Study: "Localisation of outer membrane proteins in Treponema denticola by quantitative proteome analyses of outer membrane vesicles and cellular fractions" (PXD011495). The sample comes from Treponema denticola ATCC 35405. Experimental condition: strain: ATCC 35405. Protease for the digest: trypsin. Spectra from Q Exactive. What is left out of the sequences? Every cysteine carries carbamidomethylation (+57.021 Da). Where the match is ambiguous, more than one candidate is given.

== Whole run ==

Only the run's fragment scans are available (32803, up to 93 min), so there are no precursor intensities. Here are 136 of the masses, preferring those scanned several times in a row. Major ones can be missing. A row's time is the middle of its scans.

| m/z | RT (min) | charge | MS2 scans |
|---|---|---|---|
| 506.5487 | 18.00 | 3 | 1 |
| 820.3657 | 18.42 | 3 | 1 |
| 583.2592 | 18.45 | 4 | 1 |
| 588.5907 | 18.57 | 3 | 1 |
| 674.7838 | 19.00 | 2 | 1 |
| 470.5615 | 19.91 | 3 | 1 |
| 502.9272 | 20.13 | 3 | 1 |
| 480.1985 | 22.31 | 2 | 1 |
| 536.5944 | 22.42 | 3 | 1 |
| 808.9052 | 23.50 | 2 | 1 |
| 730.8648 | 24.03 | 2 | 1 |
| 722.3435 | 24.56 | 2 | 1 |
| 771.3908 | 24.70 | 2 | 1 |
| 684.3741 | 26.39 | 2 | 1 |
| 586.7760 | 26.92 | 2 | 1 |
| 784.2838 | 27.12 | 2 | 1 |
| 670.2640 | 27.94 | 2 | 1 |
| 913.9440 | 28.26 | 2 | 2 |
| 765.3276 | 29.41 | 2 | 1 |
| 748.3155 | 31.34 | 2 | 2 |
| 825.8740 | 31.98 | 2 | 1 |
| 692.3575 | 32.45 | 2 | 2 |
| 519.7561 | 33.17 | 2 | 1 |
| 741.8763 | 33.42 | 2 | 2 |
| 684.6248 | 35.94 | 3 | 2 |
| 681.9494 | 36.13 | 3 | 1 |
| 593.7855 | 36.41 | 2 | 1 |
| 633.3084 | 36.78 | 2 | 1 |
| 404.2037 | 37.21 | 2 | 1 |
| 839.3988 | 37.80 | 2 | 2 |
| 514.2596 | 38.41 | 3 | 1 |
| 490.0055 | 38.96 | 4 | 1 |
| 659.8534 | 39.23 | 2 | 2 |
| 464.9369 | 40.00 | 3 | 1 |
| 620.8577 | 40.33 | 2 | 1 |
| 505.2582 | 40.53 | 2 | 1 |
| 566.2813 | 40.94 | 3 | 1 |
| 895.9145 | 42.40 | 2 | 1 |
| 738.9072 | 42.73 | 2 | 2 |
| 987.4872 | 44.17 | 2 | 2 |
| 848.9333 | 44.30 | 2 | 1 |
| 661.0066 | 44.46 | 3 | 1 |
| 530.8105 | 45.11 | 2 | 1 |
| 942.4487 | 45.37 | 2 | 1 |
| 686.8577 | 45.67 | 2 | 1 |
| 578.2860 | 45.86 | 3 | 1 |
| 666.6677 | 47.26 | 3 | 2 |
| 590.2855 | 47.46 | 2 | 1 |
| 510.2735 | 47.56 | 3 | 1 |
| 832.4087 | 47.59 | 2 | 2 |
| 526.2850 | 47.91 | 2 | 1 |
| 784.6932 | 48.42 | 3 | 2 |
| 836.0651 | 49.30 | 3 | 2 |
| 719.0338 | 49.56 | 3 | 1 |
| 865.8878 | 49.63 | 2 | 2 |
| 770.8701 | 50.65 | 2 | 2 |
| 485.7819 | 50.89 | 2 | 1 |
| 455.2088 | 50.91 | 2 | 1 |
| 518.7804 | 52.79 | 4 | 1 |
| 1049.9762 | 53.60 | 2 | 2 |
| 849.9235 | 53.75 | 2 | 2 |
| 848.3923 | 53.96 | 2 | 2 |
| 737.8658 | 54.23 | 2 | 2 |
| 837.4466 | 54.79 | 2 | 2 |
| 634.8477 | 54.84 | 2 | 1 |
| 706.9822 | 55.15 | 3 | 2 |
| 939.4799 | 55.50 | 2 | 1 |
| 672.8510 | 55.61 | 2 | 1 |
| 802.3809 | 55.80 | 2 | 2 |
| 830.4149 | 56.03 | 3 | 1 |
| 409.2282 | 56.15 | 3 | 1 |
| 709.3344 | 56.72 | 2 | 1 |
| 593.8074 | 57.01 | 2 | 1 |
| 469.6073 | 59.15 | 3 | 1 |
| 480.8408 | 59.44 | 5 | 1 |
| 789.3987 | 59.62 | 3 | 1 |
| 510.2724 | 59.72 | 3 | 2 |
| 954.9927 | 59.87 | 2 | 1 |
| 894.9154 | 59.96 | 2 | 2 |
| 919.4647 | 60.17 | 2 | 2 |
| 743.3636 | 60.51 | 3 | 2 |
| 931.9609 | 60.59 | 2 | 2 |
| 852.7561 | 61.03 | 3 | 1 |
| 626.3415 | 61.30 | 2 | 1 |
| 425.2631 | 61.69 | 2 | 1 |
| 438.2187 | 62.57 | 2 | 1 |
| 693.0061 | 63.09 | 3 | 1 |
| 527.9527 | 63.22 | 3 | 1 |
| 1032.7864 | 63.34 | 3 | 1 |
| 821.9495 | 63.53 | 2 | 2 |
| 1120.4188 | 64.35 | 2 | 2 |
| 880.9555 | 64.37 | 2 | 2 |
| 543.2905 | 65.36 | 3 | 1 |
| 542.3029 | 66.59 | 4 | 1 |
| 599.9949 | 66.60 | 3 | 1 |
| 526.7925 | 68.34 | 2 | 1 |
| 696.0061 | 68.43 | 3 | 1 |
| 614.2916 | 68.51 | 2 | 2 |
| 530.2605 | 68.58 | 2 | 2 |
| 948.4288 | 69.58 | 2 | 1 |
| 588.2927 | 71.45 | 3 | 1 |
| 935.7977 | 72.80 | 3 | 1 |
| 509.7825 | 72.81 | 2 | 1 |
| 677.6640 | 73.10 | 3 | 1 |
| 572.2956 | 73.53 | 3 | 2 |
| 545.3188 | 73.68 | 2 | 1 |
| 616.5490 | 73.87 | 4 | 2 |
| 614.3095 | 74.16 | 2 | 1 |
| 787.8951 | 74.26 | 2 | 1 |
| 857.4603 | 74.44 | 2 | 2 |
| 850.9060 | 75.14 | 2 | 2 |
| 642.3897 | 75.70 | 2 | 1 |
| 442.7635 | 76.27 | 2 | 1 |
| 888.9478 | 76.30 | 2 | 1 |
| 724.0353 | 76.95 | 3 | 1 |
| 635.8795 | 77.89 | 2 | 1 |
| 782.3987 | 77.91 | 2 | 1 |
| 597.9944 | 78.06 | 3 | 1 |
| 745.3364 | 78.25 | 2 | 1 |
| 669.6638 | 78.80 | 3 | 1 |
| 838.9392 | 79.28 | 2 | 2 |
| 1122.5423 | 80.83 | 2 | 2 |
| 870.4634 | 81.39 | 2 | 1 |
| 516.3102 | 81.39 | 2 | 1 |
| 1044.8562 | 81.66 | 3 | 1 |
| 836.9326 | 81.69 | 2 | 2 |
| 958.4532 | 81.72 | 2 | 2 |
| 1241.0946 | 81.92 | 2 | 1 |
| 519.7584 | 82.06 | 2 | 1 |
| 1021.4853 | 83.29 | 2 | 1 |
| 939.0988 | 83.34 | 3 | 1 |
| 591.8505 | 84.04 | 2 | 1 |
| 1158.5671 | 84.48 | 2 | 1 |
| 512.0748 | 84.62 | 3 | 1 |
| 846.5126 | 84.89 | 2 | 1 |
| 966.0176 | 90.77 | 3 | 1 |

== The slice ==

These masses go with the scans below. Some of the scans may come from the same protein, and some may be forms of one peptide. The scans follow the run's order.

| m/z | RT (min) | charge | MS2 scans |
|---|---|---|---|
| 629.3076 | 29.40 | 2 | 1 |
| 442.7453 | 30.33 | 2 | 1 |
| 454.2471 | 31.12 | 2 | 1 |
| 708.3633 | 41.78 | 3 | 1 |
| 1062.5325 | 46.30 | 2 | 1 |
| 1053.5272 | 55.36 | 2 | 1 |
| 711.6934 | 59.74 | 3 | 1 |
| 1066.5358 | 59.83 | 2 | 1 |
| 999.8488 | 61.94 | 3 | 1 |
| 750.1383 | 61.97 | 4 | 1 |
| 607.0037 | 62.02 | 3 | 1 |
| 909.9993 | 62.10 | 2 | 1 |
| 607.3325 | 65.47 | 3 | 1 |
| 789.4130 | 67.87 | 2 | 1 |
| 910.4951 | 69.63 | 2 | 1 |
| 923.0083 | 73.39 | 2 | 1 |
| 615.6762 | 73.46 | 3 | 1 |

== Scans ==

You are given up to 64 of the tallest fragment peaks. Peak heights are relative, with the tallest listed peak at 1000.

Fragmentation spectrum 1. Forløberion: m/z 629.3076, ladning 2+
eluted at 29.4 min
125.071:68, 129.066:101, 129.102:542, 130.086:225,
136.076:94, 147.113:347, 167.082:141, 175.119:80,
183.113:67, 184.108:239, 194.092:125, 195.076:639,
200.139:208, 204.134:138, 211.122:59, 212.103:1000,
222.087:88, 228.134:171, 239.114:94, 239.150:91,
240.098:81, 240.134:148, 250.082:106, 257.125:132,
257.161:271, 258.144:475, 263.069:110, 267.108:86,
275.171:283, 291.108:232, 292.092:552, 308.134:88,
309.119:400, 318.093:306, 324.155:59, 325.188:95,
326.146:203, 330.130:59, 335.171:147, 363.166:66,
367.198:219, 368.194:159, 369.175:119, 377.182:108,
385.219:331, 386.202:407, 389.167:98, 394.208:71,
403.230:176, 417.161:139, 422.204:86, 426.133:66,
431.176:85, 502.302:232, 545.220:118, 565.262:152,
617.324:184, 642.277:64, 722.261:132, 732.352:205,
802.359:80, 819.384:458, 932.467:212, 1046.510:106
Peak annotations: 212.103 [b2], 195.076 [b2-NH3], 129.102 [y1-H2O], 258.144 [y2-NH3], 819.384 [y7], 386.202 [y3-NH3], 309.119 [b3-NH3], 147.113 [y1], 385.219 [y3-H2O], 318.093 [SDD internal], 275.171 [y2], 257.161 [y2-H2O], 184.108 [a2], 502.302 [y4], 130.086 [y1-NH3], 932.467 [y8], 200.139 [NL-CO internal], 732.352 [y6], 326.146 [b3], 617.324 [y5], 403.230 [y3], 228.134 [NL internal], 417.161 [SDDV internal], 257.125 [QQ internal], 194.092 [b2-H2O], 1046.510 [y9], 325.188 [PNL internal], 308.134 [b3-H2O], 422.204 [b4-NH3], 431.176 [LSDD internal], 802.359 [y7-NH3], 642.277 [PNLSDD internal], 330.130 [DDV internal]
Peptide call: NPNLSDDVQQK
Probability correct: 99%
From: Membrane lipoprotein TmpC, putative (TDE_1950, Q73LB5)

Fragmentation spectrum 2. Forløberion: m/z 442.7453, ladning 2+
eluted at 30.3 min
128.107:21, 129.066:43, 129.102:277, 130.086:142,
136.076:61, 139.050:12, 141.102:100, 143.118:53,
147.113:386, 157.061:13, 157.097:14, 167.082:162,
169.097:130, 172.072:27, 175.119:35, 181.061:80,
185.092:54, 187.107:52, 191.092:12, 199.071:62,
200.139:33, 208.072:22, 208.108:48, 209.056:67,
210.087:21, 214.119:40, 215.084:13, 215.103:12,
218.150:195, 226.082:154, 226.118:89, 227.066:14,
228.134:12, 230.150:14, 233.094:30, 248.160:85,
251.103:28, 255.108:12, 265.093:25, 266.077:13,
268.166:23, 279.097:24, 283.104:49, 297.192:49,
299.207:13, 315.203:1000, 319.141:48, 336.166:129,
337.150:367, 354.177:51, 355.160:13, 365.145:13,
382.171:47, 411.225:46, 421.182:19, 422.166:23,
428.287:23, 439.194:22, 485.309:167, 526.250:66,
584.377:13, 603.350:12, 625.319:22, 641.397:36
Peak annotations: 315.203 [y3], 147.113 [y1], 129.102 [y1-H2O], 218.150 [y2], 485.309 [y5], 226.082 [b2-H2O], 130.086 [y1-NH3], 169.097 [PA internal], 141.102 [PA-CO internal], 283.104 [b3-H2O], 297.192 [y3-H2O], 382.171 [b4-H2O], 214.119 [GVG internal], 641.397 [y7], 200.139 [y2-H2O], 172.072 [NG internal], 428.287 [y4], 268.166 [GIP internal], 439.194 [b5-H2O], 157.097 [GV internal], 227.066 [b2-NH3], 584.377 [y6]
Peptide call: ENGVGIPAK
Probability correct: 99%
From: Membrane lipoprotein TmpC, putative (TDE_1950, Q73LB5)

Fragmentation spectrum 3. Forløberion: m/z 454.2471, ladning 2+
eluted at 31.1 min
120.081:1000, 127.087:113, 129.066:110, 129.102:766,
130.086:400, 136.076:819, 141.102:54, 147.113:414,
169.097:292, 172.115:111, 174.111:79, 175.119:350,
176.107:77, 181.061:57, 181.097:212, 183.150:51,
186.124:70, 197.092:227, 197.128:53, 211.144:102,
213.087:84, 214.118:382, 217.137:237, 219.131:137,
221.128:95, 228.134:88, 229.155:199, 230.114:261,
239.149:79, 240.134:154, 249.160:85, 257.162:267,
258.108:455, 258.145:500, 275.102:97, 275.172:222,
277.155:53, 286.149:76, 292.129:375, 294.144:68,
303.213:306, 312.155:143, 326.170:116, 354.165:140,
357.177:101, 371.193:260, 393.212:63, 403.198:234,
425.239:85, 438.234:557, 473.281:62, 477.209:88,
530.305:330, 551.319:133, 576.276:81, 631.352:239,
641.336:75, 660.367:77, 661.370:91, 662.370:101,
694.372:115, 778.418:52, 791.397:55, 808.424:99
Peak annotations: 136.076 [imm Y], 129.102 [y1-H2O], 438.234 [y3], 258.145 [y2-NH3], 147.113 [y1], 130.086 [y1-NH3], 214.118 [b2], 257.162 [y2-H2O], 371.193 [NE[Methyl]I internal], 197.092 [b2-NH3], 275.172 [y2], 551.319 [y4], 694.372 [y5], 357.177 [b3], 808.424 [y6], 186.124 [a2], 791.397 [y6-NH3]
Peptide call: VNE[Methyl]IYQK
Probability correct: 90%
From: Membrane lipoprotein TmpC, putative (TDE_1950, Q73LB5)

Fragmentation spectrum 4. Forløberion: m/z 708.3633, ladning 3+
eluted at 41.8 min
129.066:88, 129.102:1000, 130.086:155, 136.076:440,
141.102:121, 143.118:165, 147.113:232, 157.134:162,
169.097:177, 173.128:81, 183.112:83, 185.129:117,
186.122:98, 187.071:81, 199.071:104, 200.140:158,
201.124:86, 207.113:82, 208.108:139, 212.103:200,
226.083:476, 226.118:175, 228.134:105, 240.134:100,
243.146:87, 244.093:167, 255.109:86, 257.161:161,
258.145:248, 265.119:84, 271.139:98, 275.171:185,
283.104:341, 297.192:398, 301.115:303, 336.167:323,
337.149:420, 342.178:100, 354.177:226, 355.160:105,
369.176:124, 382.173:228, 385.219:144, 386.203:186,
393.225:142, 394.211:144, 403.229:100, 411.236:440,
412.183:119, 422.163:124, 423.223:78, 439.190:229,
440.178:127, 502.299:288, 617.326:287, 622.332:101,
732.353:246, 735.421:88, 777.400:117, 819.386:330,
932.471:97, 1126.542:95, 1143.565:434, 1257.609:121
Against scan 1, this peptide measures about 865.47 Da heavier. Shared peaks include scan 1's y1, y2, y3, y4, y5, y6, y7 and y8.
Peak annotations: 129.102 [y1-H2O], 226.083 [b2-H2O], 411.236 [PAKN internal], 1143.565 [y10], 297.192 [PAK internal], 283.104 [b3-H2O], 819.386 [y7], 301.115 [b3], 502.299 [y4], 617.326 [y5], 258.145 [y2-NH3], 732.353 [y6], 147.113 [y1], 439.190 [b5-H2O], 382.173 [b4-H2O], 212.103 [NP internal], 386.203 [y3-NH3], 275.171 [y2], 169.097 [PA internal], 244.093 [b2], 257.161 [y2-H2O], 200.140 [AK internal], 130.086 [y1-NH3], 385.219 [y3-H2O], 440.178 [b5-NH3], 1257.609 [y11], 141.102 [PA-CO internal], 777.400 [y14²⁺], 228.134 [NL internal], 622.332 [PAKNPN internal], 403.229 [y3], 271.139 [NGV internal], 932.471 [y8], 1126.542 [y10-NH3], 243.146 [KN internal], 201.124 [LS internal], 183.112 [LS-H2O internal], 173.128 [LS-CO internal]
Peptide call: ENGVGIPAKNPNLSDDVQQK
Probability correct: 99%
From: Membrane lipoprotein TmpC, putative (TDE_1950, Q73LB5)

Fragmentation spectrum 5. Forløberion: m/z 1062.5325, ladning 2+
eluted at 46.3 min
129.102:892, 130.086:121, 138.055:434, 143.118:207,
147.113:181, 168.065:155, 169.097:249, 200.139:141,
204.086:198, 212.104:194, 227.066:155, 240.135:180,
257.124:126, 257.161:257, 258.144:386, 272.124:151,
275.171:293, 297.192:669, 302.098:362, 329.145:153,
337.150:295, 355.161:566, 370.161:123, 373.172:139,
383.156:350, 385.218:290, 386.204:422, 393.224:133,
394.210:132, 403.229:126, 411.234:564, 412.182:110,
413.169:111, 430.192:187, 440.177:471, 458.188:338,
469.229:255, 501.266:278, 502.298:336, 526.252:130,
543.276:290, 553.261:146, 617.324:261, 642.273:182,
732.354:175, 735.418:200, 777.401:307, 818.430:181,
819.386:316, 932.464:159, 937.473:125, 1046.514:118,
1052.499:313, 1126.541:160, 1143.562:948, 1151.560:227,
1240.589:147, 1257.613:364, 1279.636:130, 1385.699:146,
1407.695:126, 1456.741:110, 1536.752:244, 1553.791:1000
Compared with scan 4, this peptide measures about 0.98 Da heavier. Shared peaks include that scan's y4, y5, y6, y7, y8, y10, y11 and y14²⁺. Shifted by that mass: that scan's b3 to 302.098.
Peak annotations: 1553.791 [y14], 1143.562 [y10], 129.102 [y1-H2O], 297.192 [PAK internal], 411.234 [PAKN internal], 440.177 [b5-H2O], 386.204 [y3-NH3], 258.144 [y2-NH3], 1257.613 [y11], 302.098 [b3], 383.156 [b4-H2O], 458.188 [b5], 502.298 [y4], 819.386 [y7], 777.401 [y14²⁺], 275.171 [y2], 385.218 [y3-H2O], 617.324 [y5], 257.161 [y2-H2O], 169.097 [PA internal], 1536.752 [y14-NH3], 212.104 [NP internal], 430.192 [a5], 642.273 [PNLSDD internal], 147.113 [y1], 732.354 [y6], 1126.541 [y10-NH3], 932.464 [y8], 227.066 [b2-H2O], 329.145 [N[Deamidated]GVG internal], 272.124 [N[Deamidated]GV internal], 1240.589 [y11-NH3], 553.261 [b6-H2O], 1385.699 [y12], 200.139 [AK internal], 257.124 [QQ internal], 403.229 [y3], 130.086 [y1-NH3], 1046.514 [y9], 1456.741 [y13]
Peptide call: EN[Deamidated]GVGIPAKNPNLSDDVQQK
Probability correct: 95%
From: Membrane lipoprotein TmpC, putative (TDE_1950, Q73LB5)

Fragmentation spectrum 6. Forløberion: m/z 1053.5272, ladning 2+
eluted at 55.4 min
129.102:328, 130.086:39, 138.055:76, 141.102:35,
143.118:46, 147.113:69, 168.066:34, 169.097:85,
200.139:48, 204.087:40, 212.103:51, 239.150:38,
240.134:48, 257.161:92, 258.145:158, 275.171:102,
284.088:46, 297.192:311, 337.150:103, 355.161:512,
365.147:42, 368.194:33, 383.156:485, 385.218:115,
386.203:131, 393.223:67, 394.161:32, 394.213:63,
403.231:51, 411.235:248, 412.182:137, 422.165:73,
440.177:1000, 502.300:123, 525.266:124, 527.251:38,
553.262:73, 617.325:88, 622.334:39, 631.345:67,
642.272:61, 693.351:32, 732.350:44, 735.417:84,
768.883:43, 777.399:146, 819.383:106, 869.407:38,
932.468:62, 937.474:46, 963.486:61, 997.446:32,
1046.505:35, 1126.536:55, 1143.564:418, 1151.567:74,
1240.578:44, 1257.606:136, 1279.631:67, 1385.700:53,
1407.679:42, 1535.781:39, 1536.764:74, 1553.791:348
Compared with scan 4, the neutral mass is about 17.03 Da lighter. Recurring here: scan 4's y4, y5, y6, y7, y8, y10, y11 and y14²⁺. Shifted by that mass: scan 4's b3 to 284.088.
Peak annotations: 440.177 [b5], 355.161 [a4], 383.156 [b4], 1143.564 [y10], 1553.791 [y14], 129.102 [y1-H2O], 297.192 [PAK internal], 411.235 [PAKN internal], 258.145 [y2-NH3], 777.399 [y14²⁺], 412.182 [a5], 1257.606 [y11], 386.203 [y3-NH3], 525.266 [a6], 502.300 [y4], 385.218 [y3-H2O], 819.383 [y7], 275.171 [y2], 257.161 [y2-H2O], 617.325 [y5], 169.097 [PA internal], 1536.764 [y14-NH3], 422.165 [b5-H2O], 553.262 [b6], 147.113 [y1], 932.468 [y8], 963.486 [b10], 642.272 [PNLSDD internal], 1126.536 [y10-NH3], 1385.700 [y12], 212.103 [NP internal], 403.231 [y3], 200.139 [AK internal], 284.088 [b3], 1240.578 [y11-NH3], 732.350 [y6], 768.883 [y14-NH3²⁺], 365.147 [b4-H2O], 130.086 [y1-NH3], 1535.781 [y14-H2O], 622.334 [PAKNPN internal], 1046.505 [y9], 141.102 [PA-CO internal], 693.351 [y12²⁺]
Peptide call: EN[Ammonia-loss]GVGIPAKNPNLSDDVQQK
Probability correct: 70%
Lower-ranked matches: something else, 30%
From: Membrane lipoprotein TmpC, putative (TDE_1950, Q73LB5), if the peptide is right

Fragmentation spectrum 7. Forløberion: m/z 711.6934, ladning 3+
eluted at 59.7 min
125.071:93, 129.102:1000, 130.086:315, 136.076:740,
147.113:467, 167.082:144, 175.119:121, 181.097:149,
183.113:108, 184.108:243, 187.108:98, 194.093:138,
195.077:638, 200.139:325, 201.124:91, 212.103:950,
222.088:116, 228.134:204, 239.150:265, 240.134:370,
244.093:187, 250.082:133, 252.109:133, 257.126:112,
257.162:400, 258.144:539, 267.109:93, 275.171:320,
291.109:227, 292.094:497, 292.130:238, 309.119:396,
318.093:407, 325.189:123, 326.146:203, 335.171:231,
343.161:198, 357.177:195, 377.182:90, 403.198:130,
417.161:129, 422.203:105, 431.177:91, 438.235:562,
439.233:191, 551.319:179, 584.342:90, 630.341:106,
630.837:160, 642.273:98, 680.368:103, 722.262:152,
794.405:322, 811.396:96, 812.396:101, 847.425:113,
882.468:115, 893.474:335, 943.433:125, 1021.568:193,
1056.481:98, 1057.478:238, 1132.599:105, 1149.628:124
Peak annotations: 129.102 [y1-H2O], 212.103 [b2], 136.076 [imm Y], 195.077 [b2-NH3], 438.235 [y3], 258.144 [y2-NH3], 147.113 [y1], 318.093 [SDD internal], 257.162 [y2-H2O], 309.119 [b3-NH3], 893.474 [y7], 200.139 [NL-CO internal], 794.405 [y6], 275.171 [y2], 130.086 [y1-NH3], 184.108 [a2], 292.130 [YQ internal], 228.134 [NL internal], 326.146 [b3], 343.161 [DVQ internal], 357.177 [NEI internal], 1021.568 [y8], 439.233 [b4], 244.093 [NE internal], 551.319 [y4], 630.837 [y10-NH3²⁺], 194.093 [b2-H2O], 417.161 [SDDV internal], 1149.628 [y9], 325.189 [PNL internal], 847.425 [y14²⁺], 257.126 [QQ internal], 183.113 [LS-H2O internal], 630.341 [y10-H2O²⁺], 422.203 [b4-NH3], 1132.599 [y9-NH3], 680.368 [y5], 642.273 [PNLSDD internal], 201.124 [LS internal], 431.177 [LSDD internal]
Peptide call: NPNLSDDVQQKVNEIYQK picked at isotope +1
Probability correct: 99%
From: Membrane lipoprotein TmpC, putative (TDE_1950, Q73LB5)

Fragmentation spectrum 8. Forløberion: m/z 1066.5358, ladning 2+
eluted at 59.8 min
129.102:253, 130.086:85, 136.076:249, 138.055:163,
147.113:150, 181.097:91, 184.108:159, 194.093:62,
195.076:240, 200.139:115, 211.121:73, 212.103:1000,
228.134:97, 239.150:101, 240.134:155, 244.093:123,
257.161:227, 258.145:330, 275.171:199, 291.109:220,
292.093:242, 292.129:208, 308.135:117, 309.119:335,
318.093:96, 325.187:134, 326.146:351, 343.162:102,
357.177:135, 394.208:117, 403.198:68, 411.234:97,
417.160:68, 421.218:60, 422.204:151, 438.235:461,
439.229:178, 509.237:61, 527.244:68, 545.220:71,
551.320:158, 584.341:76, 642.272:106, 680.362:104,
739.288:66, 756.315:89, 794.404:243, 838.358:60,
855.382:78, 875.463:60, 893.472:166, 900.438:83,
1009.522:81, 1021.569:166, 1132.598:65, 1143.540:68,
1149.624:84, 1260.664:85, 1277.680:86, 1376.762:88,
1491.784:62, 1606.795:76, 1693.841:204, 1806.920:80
Relative to scan 1, this peptide measures about 874.46 Da heavier. Shared peaks include that scan's b2, b3, y1 and y2. Shifted by that mass: that scan's y3 to 1277.680 (y10 here), y4 to 1376.762 (y11 here), y5 to 1491.784 (y12 here), y6 to 1606.795 (y13 here), y7 to 1693.841 (y14 here).
Peak annotations: 212.103 [b2], 438.235 [y3], 326.146 [b3], 309.119 [b3-NH3], 258.145 [y2-NH3], 129.102 [y1-H2O], 136.076 [imm Y], 794.404 [y6], 195.076 [b2-NH3], 257.161 [y2-H2O], 292.129 [YQ internal], 1693.841 [y14], 275.171 [y2], 439.229 [b4], 893.472 [y7], 1021.569 [y8], 184.108 [a2], 551.320 [y4], 422.204 [b4-NH3], 147.113 [y1], 357.177 [NEI internal], 325.187 [PNL internal], 244.093 [NE internal], 308.135 [b3-H2O], 200.139 [NL-CO internal], 642.272 [PNLSDD internal], 680.362 [y5], 343.162 [DVQ internal], 228.134 [NL internal], 411.234 [a4], 318.093 [SDD internal], 756.315 [b7], 1376.762 [y11], 1277.680 [y10], 130.086 [y1-NH3], 1260.664 [y10-NH3], 1149.624 [y9], 1009.522 [y17²⁺], 1806.920 [y15], 855.382 [b8], 1606.795 [y13], 417.160 [SDDV internal], 527.244 [PNLSD internal], 739.288 [b7-NH3], 1132.598 [y9-NH3], 1491.784 [y12], 194.093 [b2-H2O], 509.237 [b5-NH3], 421.218 [b4-H2O], 875.463 [y7-H2O], 838.358 [b8-NH3]
Peptide call: NPNLSDDVQQKVNEIYQK
Probability correct: 99%
From: Membrane lipoprotein TmpC, putative (TDE_1950, Q73LB5)

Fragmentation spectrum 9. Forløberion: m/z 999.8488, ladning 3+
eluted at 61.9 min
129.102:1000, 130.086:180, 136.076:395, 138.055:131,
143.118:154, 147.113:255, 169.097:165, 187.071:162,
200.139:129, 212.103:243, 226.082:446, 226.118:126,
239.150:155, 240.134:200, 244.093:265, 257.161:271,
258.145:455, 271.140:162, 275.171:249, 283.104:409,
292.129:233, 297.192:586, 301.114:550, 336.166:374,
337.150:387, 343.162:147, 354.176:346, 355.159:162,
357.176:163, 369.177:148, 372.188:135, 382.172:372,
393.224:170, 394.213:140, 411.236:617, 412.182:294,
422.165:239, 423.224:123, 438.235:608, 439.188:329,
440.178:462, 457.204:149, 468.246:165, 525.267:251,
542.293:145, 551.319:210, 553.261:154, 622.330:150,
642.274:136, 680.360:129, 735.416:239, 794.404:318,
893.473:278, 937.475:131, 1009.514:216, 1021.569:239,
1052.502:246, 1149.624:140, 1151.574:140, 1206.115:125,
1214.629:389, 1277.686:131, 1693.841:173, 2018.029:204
Compared with scan 8, this peptide measures about 865.47 Da heavier. Shared peaks include that scan's y5, y6, y7, y8, y9, y10, y14 and y17²⁺.
Peak annotations: 129.102 [y1-H2O], 411.236 [PAKN internal], 438.235 [y3], 297.192 [PAK internal], 301.114 [b3], 440.178 [b5-NH3], 258.145 [y2-NH3], 226.082 [b2-H2O], 283.104 [b3-H2O], 136.076 [imm Y], 1214.629 [y21²⁺], 382.172 [b4-H2O], 794.404 [y6], 893.473 [y7], 257.161 [y2-H2O], 244.093 [b2], 147.113 [y1], 275.171 [y2], 212.103 [NP internal], 1021.569 [y8], 292.129 [YQ internal], 1009.514 [y17²⁺], 551.319 [y4], 2018.029 [y17], 130.086 [y1-NH3], 1693.841 [y14], 169.097 [PA internal], 357.176 [NEI internal], 271.140 [NGV internal], 553.261 [b6-NH3], 622.330 [PAKNPN internal], 457.204 [b5], 343.162 [DVQ internal], 1149.624 [y9], 642.274 [PNLSDD internal], 1277.686 [y10], 200.139 [AK internal], 680.360 [y5], 1206.115 [y21-NH3²⁺]
Peptide call: ENGVGIPAKNPNLSDDVQQKVNEIYQK
Probability correct: 99%
From: Membrane lipoprotein TmpC, putative (TDE_1950, Q73LB5)

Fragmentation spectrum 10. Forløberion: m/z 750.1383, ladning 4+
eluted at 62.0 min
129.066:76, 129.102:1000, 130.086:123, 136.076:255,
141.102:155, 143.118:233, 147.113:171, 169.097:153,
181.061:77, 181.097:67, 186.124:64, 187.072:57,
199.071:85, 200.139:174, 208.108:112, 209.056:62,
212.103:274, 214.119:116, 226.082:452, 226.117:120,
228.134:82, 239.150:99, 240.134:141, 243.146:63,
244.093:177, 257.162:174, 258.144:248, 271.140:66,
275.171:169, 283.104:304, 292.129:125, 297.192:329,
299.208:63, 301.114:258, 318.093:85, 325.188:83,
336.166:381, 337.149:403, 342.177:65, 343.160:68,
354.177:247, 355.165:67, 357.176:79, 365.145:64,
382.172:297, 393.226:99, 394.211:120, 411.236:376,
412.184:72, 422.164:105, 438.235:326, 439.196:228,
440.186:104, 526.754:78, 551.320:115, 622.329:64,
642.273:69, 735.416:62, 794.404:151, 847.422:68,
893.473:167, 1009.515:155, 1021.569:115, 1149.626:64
The same neutral mass as scan 9, at another charge and at about the same time. Shared peaks include that scan's y2, y3, y4, y6, y7, y8, y9 and y17²⁺.
Peak annotations: 129.102 [y1-H2O], 226.082 [b2-H2O], 411.236 [PAKN internal], 297.192 [PAK internal], 438.235 [y3], 283.104 [b3-H2O], 382.172 [b4-H2O], 301.114 [b3], 136.076 [imm Y], 258.144 [y2-NH3], 439.196 [b5-H2O], 244.093 [b2], 257.162 [y2-H2O], 147.113 [y1], 275.171 [y2], 893.473 [y7], 1009.515 [y17²⁺], 794.404 [y6], 130.086 [y1-NH3], 214.119 [GVG internal], 551.320 [y4], 1021.569 [y8], 318.093 [SDD internal], 325.188 [PNL internal], 357.176 [NEI internal], 642.273 [PNLSDD internal], 343.160 [DVQ internal], 847.422 [y14²⁺], 271.140 [NGV internal], 622.329 [PAKNPN internal], 1149.626 [y9]
Peptide call: ENGVGIPAKNPNLSDDVQQKVNEIYQK
Probability correct: 90%
From: Membrane lipoprotein TmpC, putative (TDE_1950, Q73LB5)

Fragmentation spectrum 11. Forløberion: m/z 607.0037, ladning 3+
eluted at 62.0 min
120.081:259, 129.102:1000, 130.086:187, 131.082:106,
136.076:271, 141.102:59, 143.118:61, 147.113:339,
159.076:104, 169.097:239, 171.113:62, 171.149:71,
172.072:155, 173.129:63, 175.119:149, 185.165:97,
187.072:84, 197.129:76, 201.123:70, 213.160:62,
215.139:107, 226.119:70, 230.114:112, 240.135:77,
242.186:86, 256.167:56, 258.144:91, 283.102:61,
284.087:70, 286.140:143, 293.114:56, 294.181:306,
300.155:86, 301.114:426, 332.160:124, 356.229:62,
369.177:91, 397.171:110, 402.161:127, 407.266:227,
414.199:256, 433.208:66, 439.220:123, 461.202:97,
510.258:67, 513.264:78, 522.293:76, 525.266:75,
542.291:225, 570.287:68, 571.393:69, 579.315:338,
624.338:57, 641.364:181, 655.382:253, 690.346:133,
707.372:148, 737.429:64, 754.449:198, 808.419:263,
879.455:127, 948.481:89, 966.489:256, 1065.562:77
Peak annotations: 129.102 [y1-H2O], 301.114 [NGE internal], 147.113 [y1], 579.315 [y5], 294.181 [y2], 808.419 [y7], 120.081 [imm F], 966.489 [y9], 414.199 [NGEI internal], 655.382 [b6], 407.266 [y3], 542.291 [b5], 754.449 [b7], 130.086 [y1-NH3], 172.072 [NG internal], 707.372 [y6], 286.140 [GDL internal], 690.346 [y6-NH3], 879.455 [y8], 402.161 [TQGD internal], 230.114 [TQ internal], 131.082 [SA-CO internal], 159.076 [SA internal], 185.165 [IV-CO internal], 258.144 [VSA internal], 948.481 [y9-H2O], 242.186 [b2], 300.155 [GEI internal], 187.072 [GE internal], 240.135 [VSA-H2O internal], 1065.562 [y10], 522.293 [y4], 525.266 [b5-NH3], 433.208 [GDLF internal], 356.229 [b3], 213.160 [IV internal], 283.102 [NGE-H2O internal]
Peptide call: IKNGEIVVSATQGDLFK
Probability correct: 99%
From: Membrane lipoprotein TmpC, putative (TDE_1950, Q73LB5)

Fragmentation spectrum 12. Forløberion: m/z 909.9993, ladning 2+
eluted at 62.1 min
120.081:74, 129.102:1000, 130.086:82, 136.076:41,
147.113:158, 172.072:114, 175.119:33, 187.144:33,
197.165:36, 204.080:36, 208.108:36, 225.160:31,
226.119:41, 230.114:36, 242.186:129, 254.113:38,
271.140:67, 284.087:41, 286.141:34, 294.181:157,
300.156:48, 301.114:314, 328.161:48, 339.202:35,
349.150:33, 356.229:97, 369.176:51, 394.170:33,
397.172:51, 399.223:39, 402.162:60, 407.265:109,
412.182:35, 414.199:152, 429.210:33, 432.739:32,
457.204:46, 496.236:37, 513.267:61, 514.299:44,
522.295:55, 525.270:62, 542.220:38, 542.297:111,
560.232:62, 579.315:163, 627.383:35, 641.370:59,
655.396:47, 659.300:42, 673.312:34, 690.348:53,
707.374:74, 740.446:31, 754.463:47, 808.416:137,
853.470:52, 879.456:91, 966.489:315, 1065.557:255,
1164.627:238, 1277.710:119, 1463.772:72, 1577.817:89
The same neutral mass as scan 11, in a different charge state and at about the same time. The peaks in common include scan 11's y3, y4, y5, y6, y7, y8, y9 and y10.
Peak annotations: 129.102 [y1-H2O], 966.489 [y9], 301.114 [NGE internal], 1065.557 [y10], 1164.627 [y11], 579.315 [y5], 147.113 [y1], 294.181 [y2], 414.199 [NGEI internal], 808.416 [y7], 242.186 [b2], 1277.710 [y12], 172.072 [NG internal], 542.297 [b5], 407.265 [y3], 356.229 [b3], 879.456 [y8], 1577.817 [y15], 130.086 [y1-NH3], 120.081 [imm F], 707.374 [y6], 1463.772 [y14], 525.270 [b5-NH3], 402.162 [TQGD internal], 522.295 [y4], 690.348 [y6-NH3], 300.156 [GEI internal], 514.299 [a5], 399.223 [GEIV internal], 230.114 [TQ internal], 339.202 [b3-NH3], 286.141 [GDL internal], 429.210 [KNGE internal], 225.160 [b2-NH3]
Peptide call: IKNGEIVVSATQGDLFK
Probability correct: 99%
From: Membrane lipoprotein TmpC, putative (TDE_1950, Q73LB5)

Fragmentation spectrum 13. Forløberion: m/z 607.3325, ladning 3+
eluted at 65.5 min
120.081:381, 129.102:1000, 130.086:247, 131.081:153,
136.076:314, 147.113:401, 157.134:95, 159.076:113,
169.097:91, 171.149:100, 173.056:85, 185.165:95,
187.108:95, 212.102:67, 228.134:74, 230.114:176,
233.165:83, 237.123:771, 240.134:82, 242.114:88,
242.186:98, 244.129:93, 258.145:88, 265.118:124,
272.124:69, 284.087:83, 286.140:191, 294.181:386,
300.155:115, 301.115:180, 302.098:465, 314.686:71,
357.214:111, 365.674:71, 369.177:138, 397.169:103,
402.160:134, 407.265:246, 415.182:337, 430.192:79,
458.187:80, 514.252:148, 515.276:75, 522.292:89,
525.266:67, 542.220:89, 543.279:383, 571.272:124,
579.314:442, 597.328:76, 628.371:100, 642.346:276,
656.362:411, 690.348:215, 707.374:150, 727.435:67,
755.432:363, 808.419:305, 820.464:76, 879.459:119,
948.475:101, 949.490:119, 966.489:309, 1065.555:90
Relative to scan 11, this peptide measures about 0.99 Da heavier. Shared peaks include that scan's y3, y4, y5, y6, y7, y8, y9 and y10. Shifted by that mass: scan 11's b3 to 357.214, b5 to 543.279, b6 to 656.362, b7 to 755.432.
Peak annotations: 129.102 [y1-H2O], 302.098 [N[Deamidated]GE internal], 579.314 [y5], 656.362 [b6], 147.113 [y1], 294.181 [y2], 543.279 [b5], 120.081 [imm F], 755.432 [b7], 415.182 [N[Deamidated]GEI internal], 966.489 [y9], 808.419 [y7], 130.086 [y1-NH3], 407.265 [y3], 690.348 [y6-NH3], 286.140 [GDL internal], 301.115 [QGD internal], 230.114 [TQ internal], 131.081 [SA-CO internal], 707.374 [y6], 402.160 [TQGD internal], 879.459 [y8], 300.155 [GEI internal], 159.076 [SA internal], 357.214 [b3], 948.475 [y9-H2O], 628.371 [a6], 242.186 [b2], 187.108 [VS internal], 244.129 [KN[Deamidated] internal], 169.097 [VS-H2O internal], 1065.555 [y10], 522.292 [y4], 258.145 [VSA internal], 173.056 [N[Deamidated]G internal], 284.087 [N[Deamidated]GE-H2O internal], 240.134 [VSA-H2O internal], 430.192 [KN[Deamidated]GE internal], 525.266 [b5-H2O], 727.435 [a7], 212.102 [TQ-H2O internal]
Peptide call: IKN[Deamidated]GEIVVSATQGDLFK
Probability correct: 98%
From: Membrane lipoprotein TmpC, putative (TDE_1950, Q73LB5)

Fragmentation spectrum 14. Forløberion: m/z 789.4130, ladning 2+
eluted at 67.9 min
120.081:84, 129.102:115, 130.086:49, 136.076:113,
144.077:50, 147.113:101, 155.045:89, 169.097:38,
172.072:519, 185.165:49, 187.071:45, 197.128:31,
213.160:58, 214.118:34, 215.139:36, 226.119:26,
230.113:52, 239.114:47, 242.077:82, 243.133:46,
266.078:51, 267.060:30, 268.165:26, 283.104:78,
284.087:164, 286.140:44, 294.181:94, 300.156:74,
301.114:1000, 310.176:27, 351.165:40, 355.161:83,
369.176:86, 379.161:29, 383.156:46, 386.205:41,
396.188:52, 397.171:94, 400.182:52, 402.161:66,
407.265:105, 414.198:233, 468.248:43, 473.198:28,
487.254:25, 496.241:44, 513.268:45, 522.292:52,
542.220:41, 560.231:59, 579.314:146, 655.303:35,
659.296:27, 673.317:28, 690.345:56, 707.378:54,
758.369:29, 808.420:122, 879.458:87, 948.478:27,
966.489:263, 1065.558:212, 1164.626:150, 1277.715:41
Compared with scan 12, the neutral mass is about 241.17 Da lighter. The peaks in common include scan 12's y5, y6, y7, y8, y9, y10, y11 and y12.
Peak annotations: 301.114 [b3], 172.072 [b2], 966.489 [y9], 414.198 [b4], 1065.558 [y10], 284.087 [b3-NH3], 1164.626 [y11], 579.314 [y5], 808.420 [y7], 129.102 [y1-H2O], 407.265 [y3], 147.113 [y1], 294.181 [y2], 397.171 [b4-NH3], 155.045 [b2-NH3], 879.458 [y8], 120.081 [imm F], 283.104 [b3-H2O], 300.156 [GEI internal], 402.161 [TQGD internal], 213.160 [IV internal], 690.345 [y6-NH3], 707.378 [y6], 396.188 [b4-H2O], 230.113 [TQ internal], 522.292 [y4], 144.077 [a2], 185.165 [IV-CO internal], 130.086 [y1-NH3], 243.133 [EI internal], 187.071 [GE internal], 513.268 [b5], 496.241 [b5-NH3], 286.140 [GDL internal], 386.205 [a4], 1277.715 [y12], 215.139 [EI-CO internal], 948.478 [y9-H2O]
Peptide call: NGEIVVSATQGDLFK
Probability correct: 99%
From: Membrane lipoprotein TmpC, putative (TDE_1950, Q73LB5)

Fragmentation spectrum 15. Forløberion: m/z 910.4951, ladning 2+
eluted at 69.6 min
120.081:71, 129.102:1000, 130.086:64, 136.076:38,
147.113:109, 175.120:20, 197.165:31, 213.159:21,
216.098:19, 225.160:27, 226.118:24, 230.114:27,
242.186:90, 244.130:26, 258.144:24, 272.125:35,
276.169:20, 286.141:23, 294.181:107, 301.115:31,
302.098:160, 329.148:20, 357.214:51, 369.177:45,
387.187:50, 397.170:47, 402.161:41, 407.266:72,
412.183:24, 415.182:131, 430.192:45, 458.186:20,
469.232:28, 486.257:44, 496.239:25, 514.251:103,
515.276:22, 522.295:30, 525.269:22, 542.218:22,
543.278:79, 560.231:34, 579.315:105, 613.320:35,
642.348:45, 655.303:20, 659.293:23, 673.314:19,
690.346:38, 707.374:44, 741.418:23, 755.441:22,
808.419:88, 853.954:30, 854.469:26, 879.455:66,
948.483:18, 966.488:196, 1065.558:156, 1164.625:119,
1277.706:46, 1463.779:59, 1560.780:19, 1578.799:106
Same neutral mass as scan 13, in a different charge state, but 4 min later. Shared peaks include scan 13's y3, y4, y5, y6, y7, y8, y9 and y10.
Peak annotations: 129.102 [y1-H2O], 966.488 [y9], 302.098 [N[Deamidated]GE internal], 1065.558 [y10], 415.182 [N[Deamidated]GEI internal], 1164.625 [y11], 147.113 [y1], 294.181 [y2], 1578.799 [y15], 579.315 [y5], 242.186 [b2], 808.419 [y7], 543.278 [b5], 407.266 [y3], 120.081 [imm F], 879.455 [y8], 130.086 [y1-NH3], 1463.779 [y14], 357.214 [b3], 1277.706 [y12], 430.192 [KN[Deamidated]GE internal], 707.374 [y6], 402.161 [TQGD internal], 690.346 [y6-NH3], 301.115 [QGD internal], 522.295 [y4], 853.954 [y16²⁺], 230.114 [TQ internal], 225.160 [b2-NH3], 244.130 [KN[Deamidated] internal], 258.144 [VSA internal], 286.141 [GDL internal], 525.269 [b5-H2O], 213.159 [IV internal], 276.169 [y2-H2O], 1560.780 [y15-H2O], 948.483 [y9-H2O]
Peptide call: IKN[Deamidated]GEIVVSATQGDLFK
Probability correct: 99%
From: Membrane lipoprotein TmpC, putative (TDE_1950, Q73LB5)

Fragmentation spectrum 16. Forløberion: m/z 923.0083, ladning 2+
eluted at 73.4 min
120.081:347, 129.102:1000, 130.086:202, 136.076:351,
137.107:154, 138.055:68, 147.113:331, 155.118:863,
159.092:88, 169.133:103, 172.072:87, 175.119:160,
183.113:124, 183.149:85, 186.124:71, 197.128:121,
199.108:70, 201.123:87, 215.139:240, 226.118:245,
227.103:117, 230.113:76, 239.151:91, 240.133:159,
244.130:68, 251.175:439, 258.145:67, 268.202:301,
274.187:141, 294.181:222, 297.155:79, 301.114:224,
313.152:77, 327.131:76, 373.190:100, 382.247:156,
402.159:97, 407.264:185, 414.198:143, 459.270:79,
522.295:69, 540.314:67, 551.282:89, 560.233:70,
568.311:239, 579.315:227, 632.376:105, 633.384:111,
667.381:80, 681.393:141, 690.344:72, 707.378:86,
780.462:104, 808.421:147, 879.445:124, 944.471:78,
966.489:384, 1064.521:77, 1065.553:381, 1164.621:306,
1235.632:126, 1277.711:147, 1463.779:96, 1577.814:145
Against scan 11, this peptide measures about 26.01 Da heavier. Shared peaks include that scan's y3, y4, y5, y6, y7, y8, y9 and y10. Moved by the same mass: scan 11's b2 to 268.202, b3 to 382.247, b5 to 568.311, b6 to 681.393, b7 to 780.462.
Peak annotations: 129.102 [y1-H2O], 251.175 [b2-NH3], 966.489 [y9], 1065.553 [y10], 120.081 [imm F], 147.113 [y1], 1164.621 [y11], 268.202 [b2], 568.311 [b5], 579.315 [y5], 301.114 [NGE internal], 294.181 [y2], 130.086 [y1-NH3], 407.264 [y3], 240.133 [VSA-H2O internal], 382.247 [b3], 1277.711 [y12], 808.421 [y7], 1577.814 [y15], 414.198 [NGEI internal], 681.393 [b6], 879.445 [y8], 780.462 [b7], 402.159 [TQGD internal], 1463.779 [y14], 551.282 [b5-NH3], 172.072 [NG internal], 707.378 [y6], 230.113 [TQ internal], 690.344 [y6-NH3], 522.295 [y4], 540.314 [a5], 258.145 [VSA internal]
Peptide call: [Delta:H(2)C(2)]-IKNGEIVVSATQGDLFK
Probability correct: 80%
Lower-ranked matches: something else, 20%
From: Membrane lipoprotein TmpC, putative (TDE_1950, Q73LB5), if the peptide is right

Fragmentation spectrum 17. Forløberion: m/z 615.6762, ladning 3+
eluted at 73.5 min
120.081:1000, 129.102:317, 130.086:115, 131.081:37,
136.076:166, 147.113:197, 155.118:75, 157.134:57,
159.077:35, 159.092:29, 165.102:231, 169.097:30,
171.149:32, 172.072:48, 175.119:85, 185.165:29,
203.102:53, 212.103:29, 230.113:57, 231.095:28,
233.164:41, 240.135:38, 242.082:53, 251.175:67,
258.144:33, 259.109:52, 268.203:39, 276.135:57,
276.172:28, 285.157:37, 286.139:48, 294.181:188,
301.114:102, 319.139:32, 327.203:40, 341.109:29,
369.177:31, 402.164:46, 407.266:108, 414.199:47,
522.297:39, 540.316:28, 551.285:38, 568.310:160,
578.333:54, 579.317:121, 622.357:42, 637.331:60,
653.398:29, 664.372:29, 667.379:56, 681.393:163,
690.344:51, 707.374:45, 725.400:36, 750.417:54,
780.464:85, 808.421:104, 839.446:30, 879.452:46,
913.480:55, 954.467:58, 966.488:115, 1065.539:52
Relative to scan 11, this peptide measures about 26.02 Da heavier. Recurring here: scan 11's y2, y3, y4, y5, y6, y7, y8 and y9. Moved by the same mass: that scan's b2 to 268.203, b5 to 568.310, b6 to 681.393, b7 to 780.464.
Peak annotations: 120.081 [imm F], 129.102 [y1-H2O], 147.113 [y1], 294.181 [y2], 681.393 [b6], 568.310 [b5], 579.317 [y5], 130.086 [y1-NH3], 966.488 [y9], 407.266 [y3], 808.421 [y7], 301.114 [NGE internal], 780.464 [b7], 251.175 [b2-NH3], 230.113 [TQ internal], 690.344 [y6-NH3], 172.072 [NG internal], 286.139 [GDL internal], 414.199 [NGEI internal], 879.452 [y8], 402.164 [TQGD internal], 707.374 [y6], 522.297 [y4], 268.203 [b2], 240.135 [VSA-H2O internal], 551.285 [b5-NH3], 131.081 [SA-CO internal], 159.077 [SA internal], 258.144 [VSA internal], 653.398 [a6], 664.372 [b6-NH3], 212.103 [TQ-H2O internal], 540.316 [a5], 276.172 [y2-H2O]
Peptide call: [Delta:H(2)C(2)]-IKNGEIVVSATQGDLFK
Probability correct: 90%
From: Membrane lipoprotein TmpC, putative (TDE_1950, Q73LB5)

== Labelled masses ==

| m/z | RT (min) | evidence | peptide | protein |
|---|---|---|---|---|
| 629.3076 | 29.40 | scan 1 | NPNLSDDVQQK | Membrane lipoprotein TmpC, putative (Q73LB5) |
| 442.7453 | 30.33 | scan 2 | ENGVGIPAK | Membrane lipoprotein TmpC, putative (Q73LB5) |
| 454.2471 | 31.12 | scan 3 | VNE[Methyl]IYQK | Membrane lipoprotein TmpC, putative (Q73LB5) |
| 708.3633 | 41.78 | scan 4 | ENGVGIPAKNPNLSDDVQQK | Membrane lipoprotein TmpC, putative (Q73LB5) |
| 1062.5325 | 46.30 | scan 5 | EN[Deamidated]GVGIPAKNPNLSDDVQQK | Membrane lipoprotein TmpC, putative (Q73LB5) |
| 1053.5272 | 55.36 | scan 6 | EN[Ammonia-loss]GVGIPAKNPNLSDDVQQK (uncertain) | Membrane lipoprotein TmpC, putative (Q73LB5), if the peptide is right |
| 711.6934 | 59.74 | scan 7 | NPNLSDDVQQKVNEIYQK picked at isotope +1 | Membrane lipoprotein TmpC, putative (Q73LB5) |
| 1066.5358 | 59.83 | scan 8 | NPNLSDDVQQKVNEIYQK | Membrane lipoprotein TmpC, putative (Q73LB5) |
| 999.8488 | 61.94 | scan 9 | ENGVGIPAKNPNLSDDVQQKVNEIYQK | Membrane lipoprotein TmpC, putative (Q73LB5) |
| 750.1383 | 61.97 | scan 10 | ENGVGIPAKNPNLSDDVQQKVNEIYQK | Membrane lipoprotein TmpC, putative (Q73LB5) |
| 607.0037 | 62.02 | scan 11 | IKNGEIVVSATQGDLFK | Membrane lipoprotein TmpC, putative (Q73LB5) |
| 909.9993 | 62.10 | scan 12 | IKNGEIVVSATQGDLFK | Membrane lipoprotein TmpC, putative (Q73LB5) |
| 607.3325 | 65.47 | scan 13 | IKN[Deamidated]GEIVVSATQGDLFK | Membrane lipoprotein TmpC, putative (Q73LB5) |
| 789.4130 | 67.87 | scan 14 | NGEIVVSATQGDLFK | Membrane lipoprotein TmpC, putative (Q73LB5) |
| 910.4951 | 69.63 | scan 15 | IKN[Deamidated]GEIVVSATQGDLFK | Membrane lipoprotein TmpC, putative (Q73LB5) |
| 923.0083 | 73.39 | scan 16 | [Delta:H(2)C(2)]-IKNGEIVVSATQGDLFK (uncertain) | Membrane lipoprotein TmpC, putative (Q73LB5), if the peptide is right |
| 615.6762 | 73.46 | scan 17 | [Delta:H(2)C(2)]-IKNGEIVVSATQGDLFK | Membrane lipoprotein TmpC, putative (Q73LB5) |

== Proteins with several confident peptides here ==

- Scans 1, 2, 3, 4, 5, 7, 8, 9, 10, 11, 12, 13, 14, 15 and 17: 8 peptides of Membrane lipoprotein TmpC, putative (TDE_1950, Q73LB5). These scans cover residues 314-357 of its 357 residues. Scans 6 and 16 may belong here too.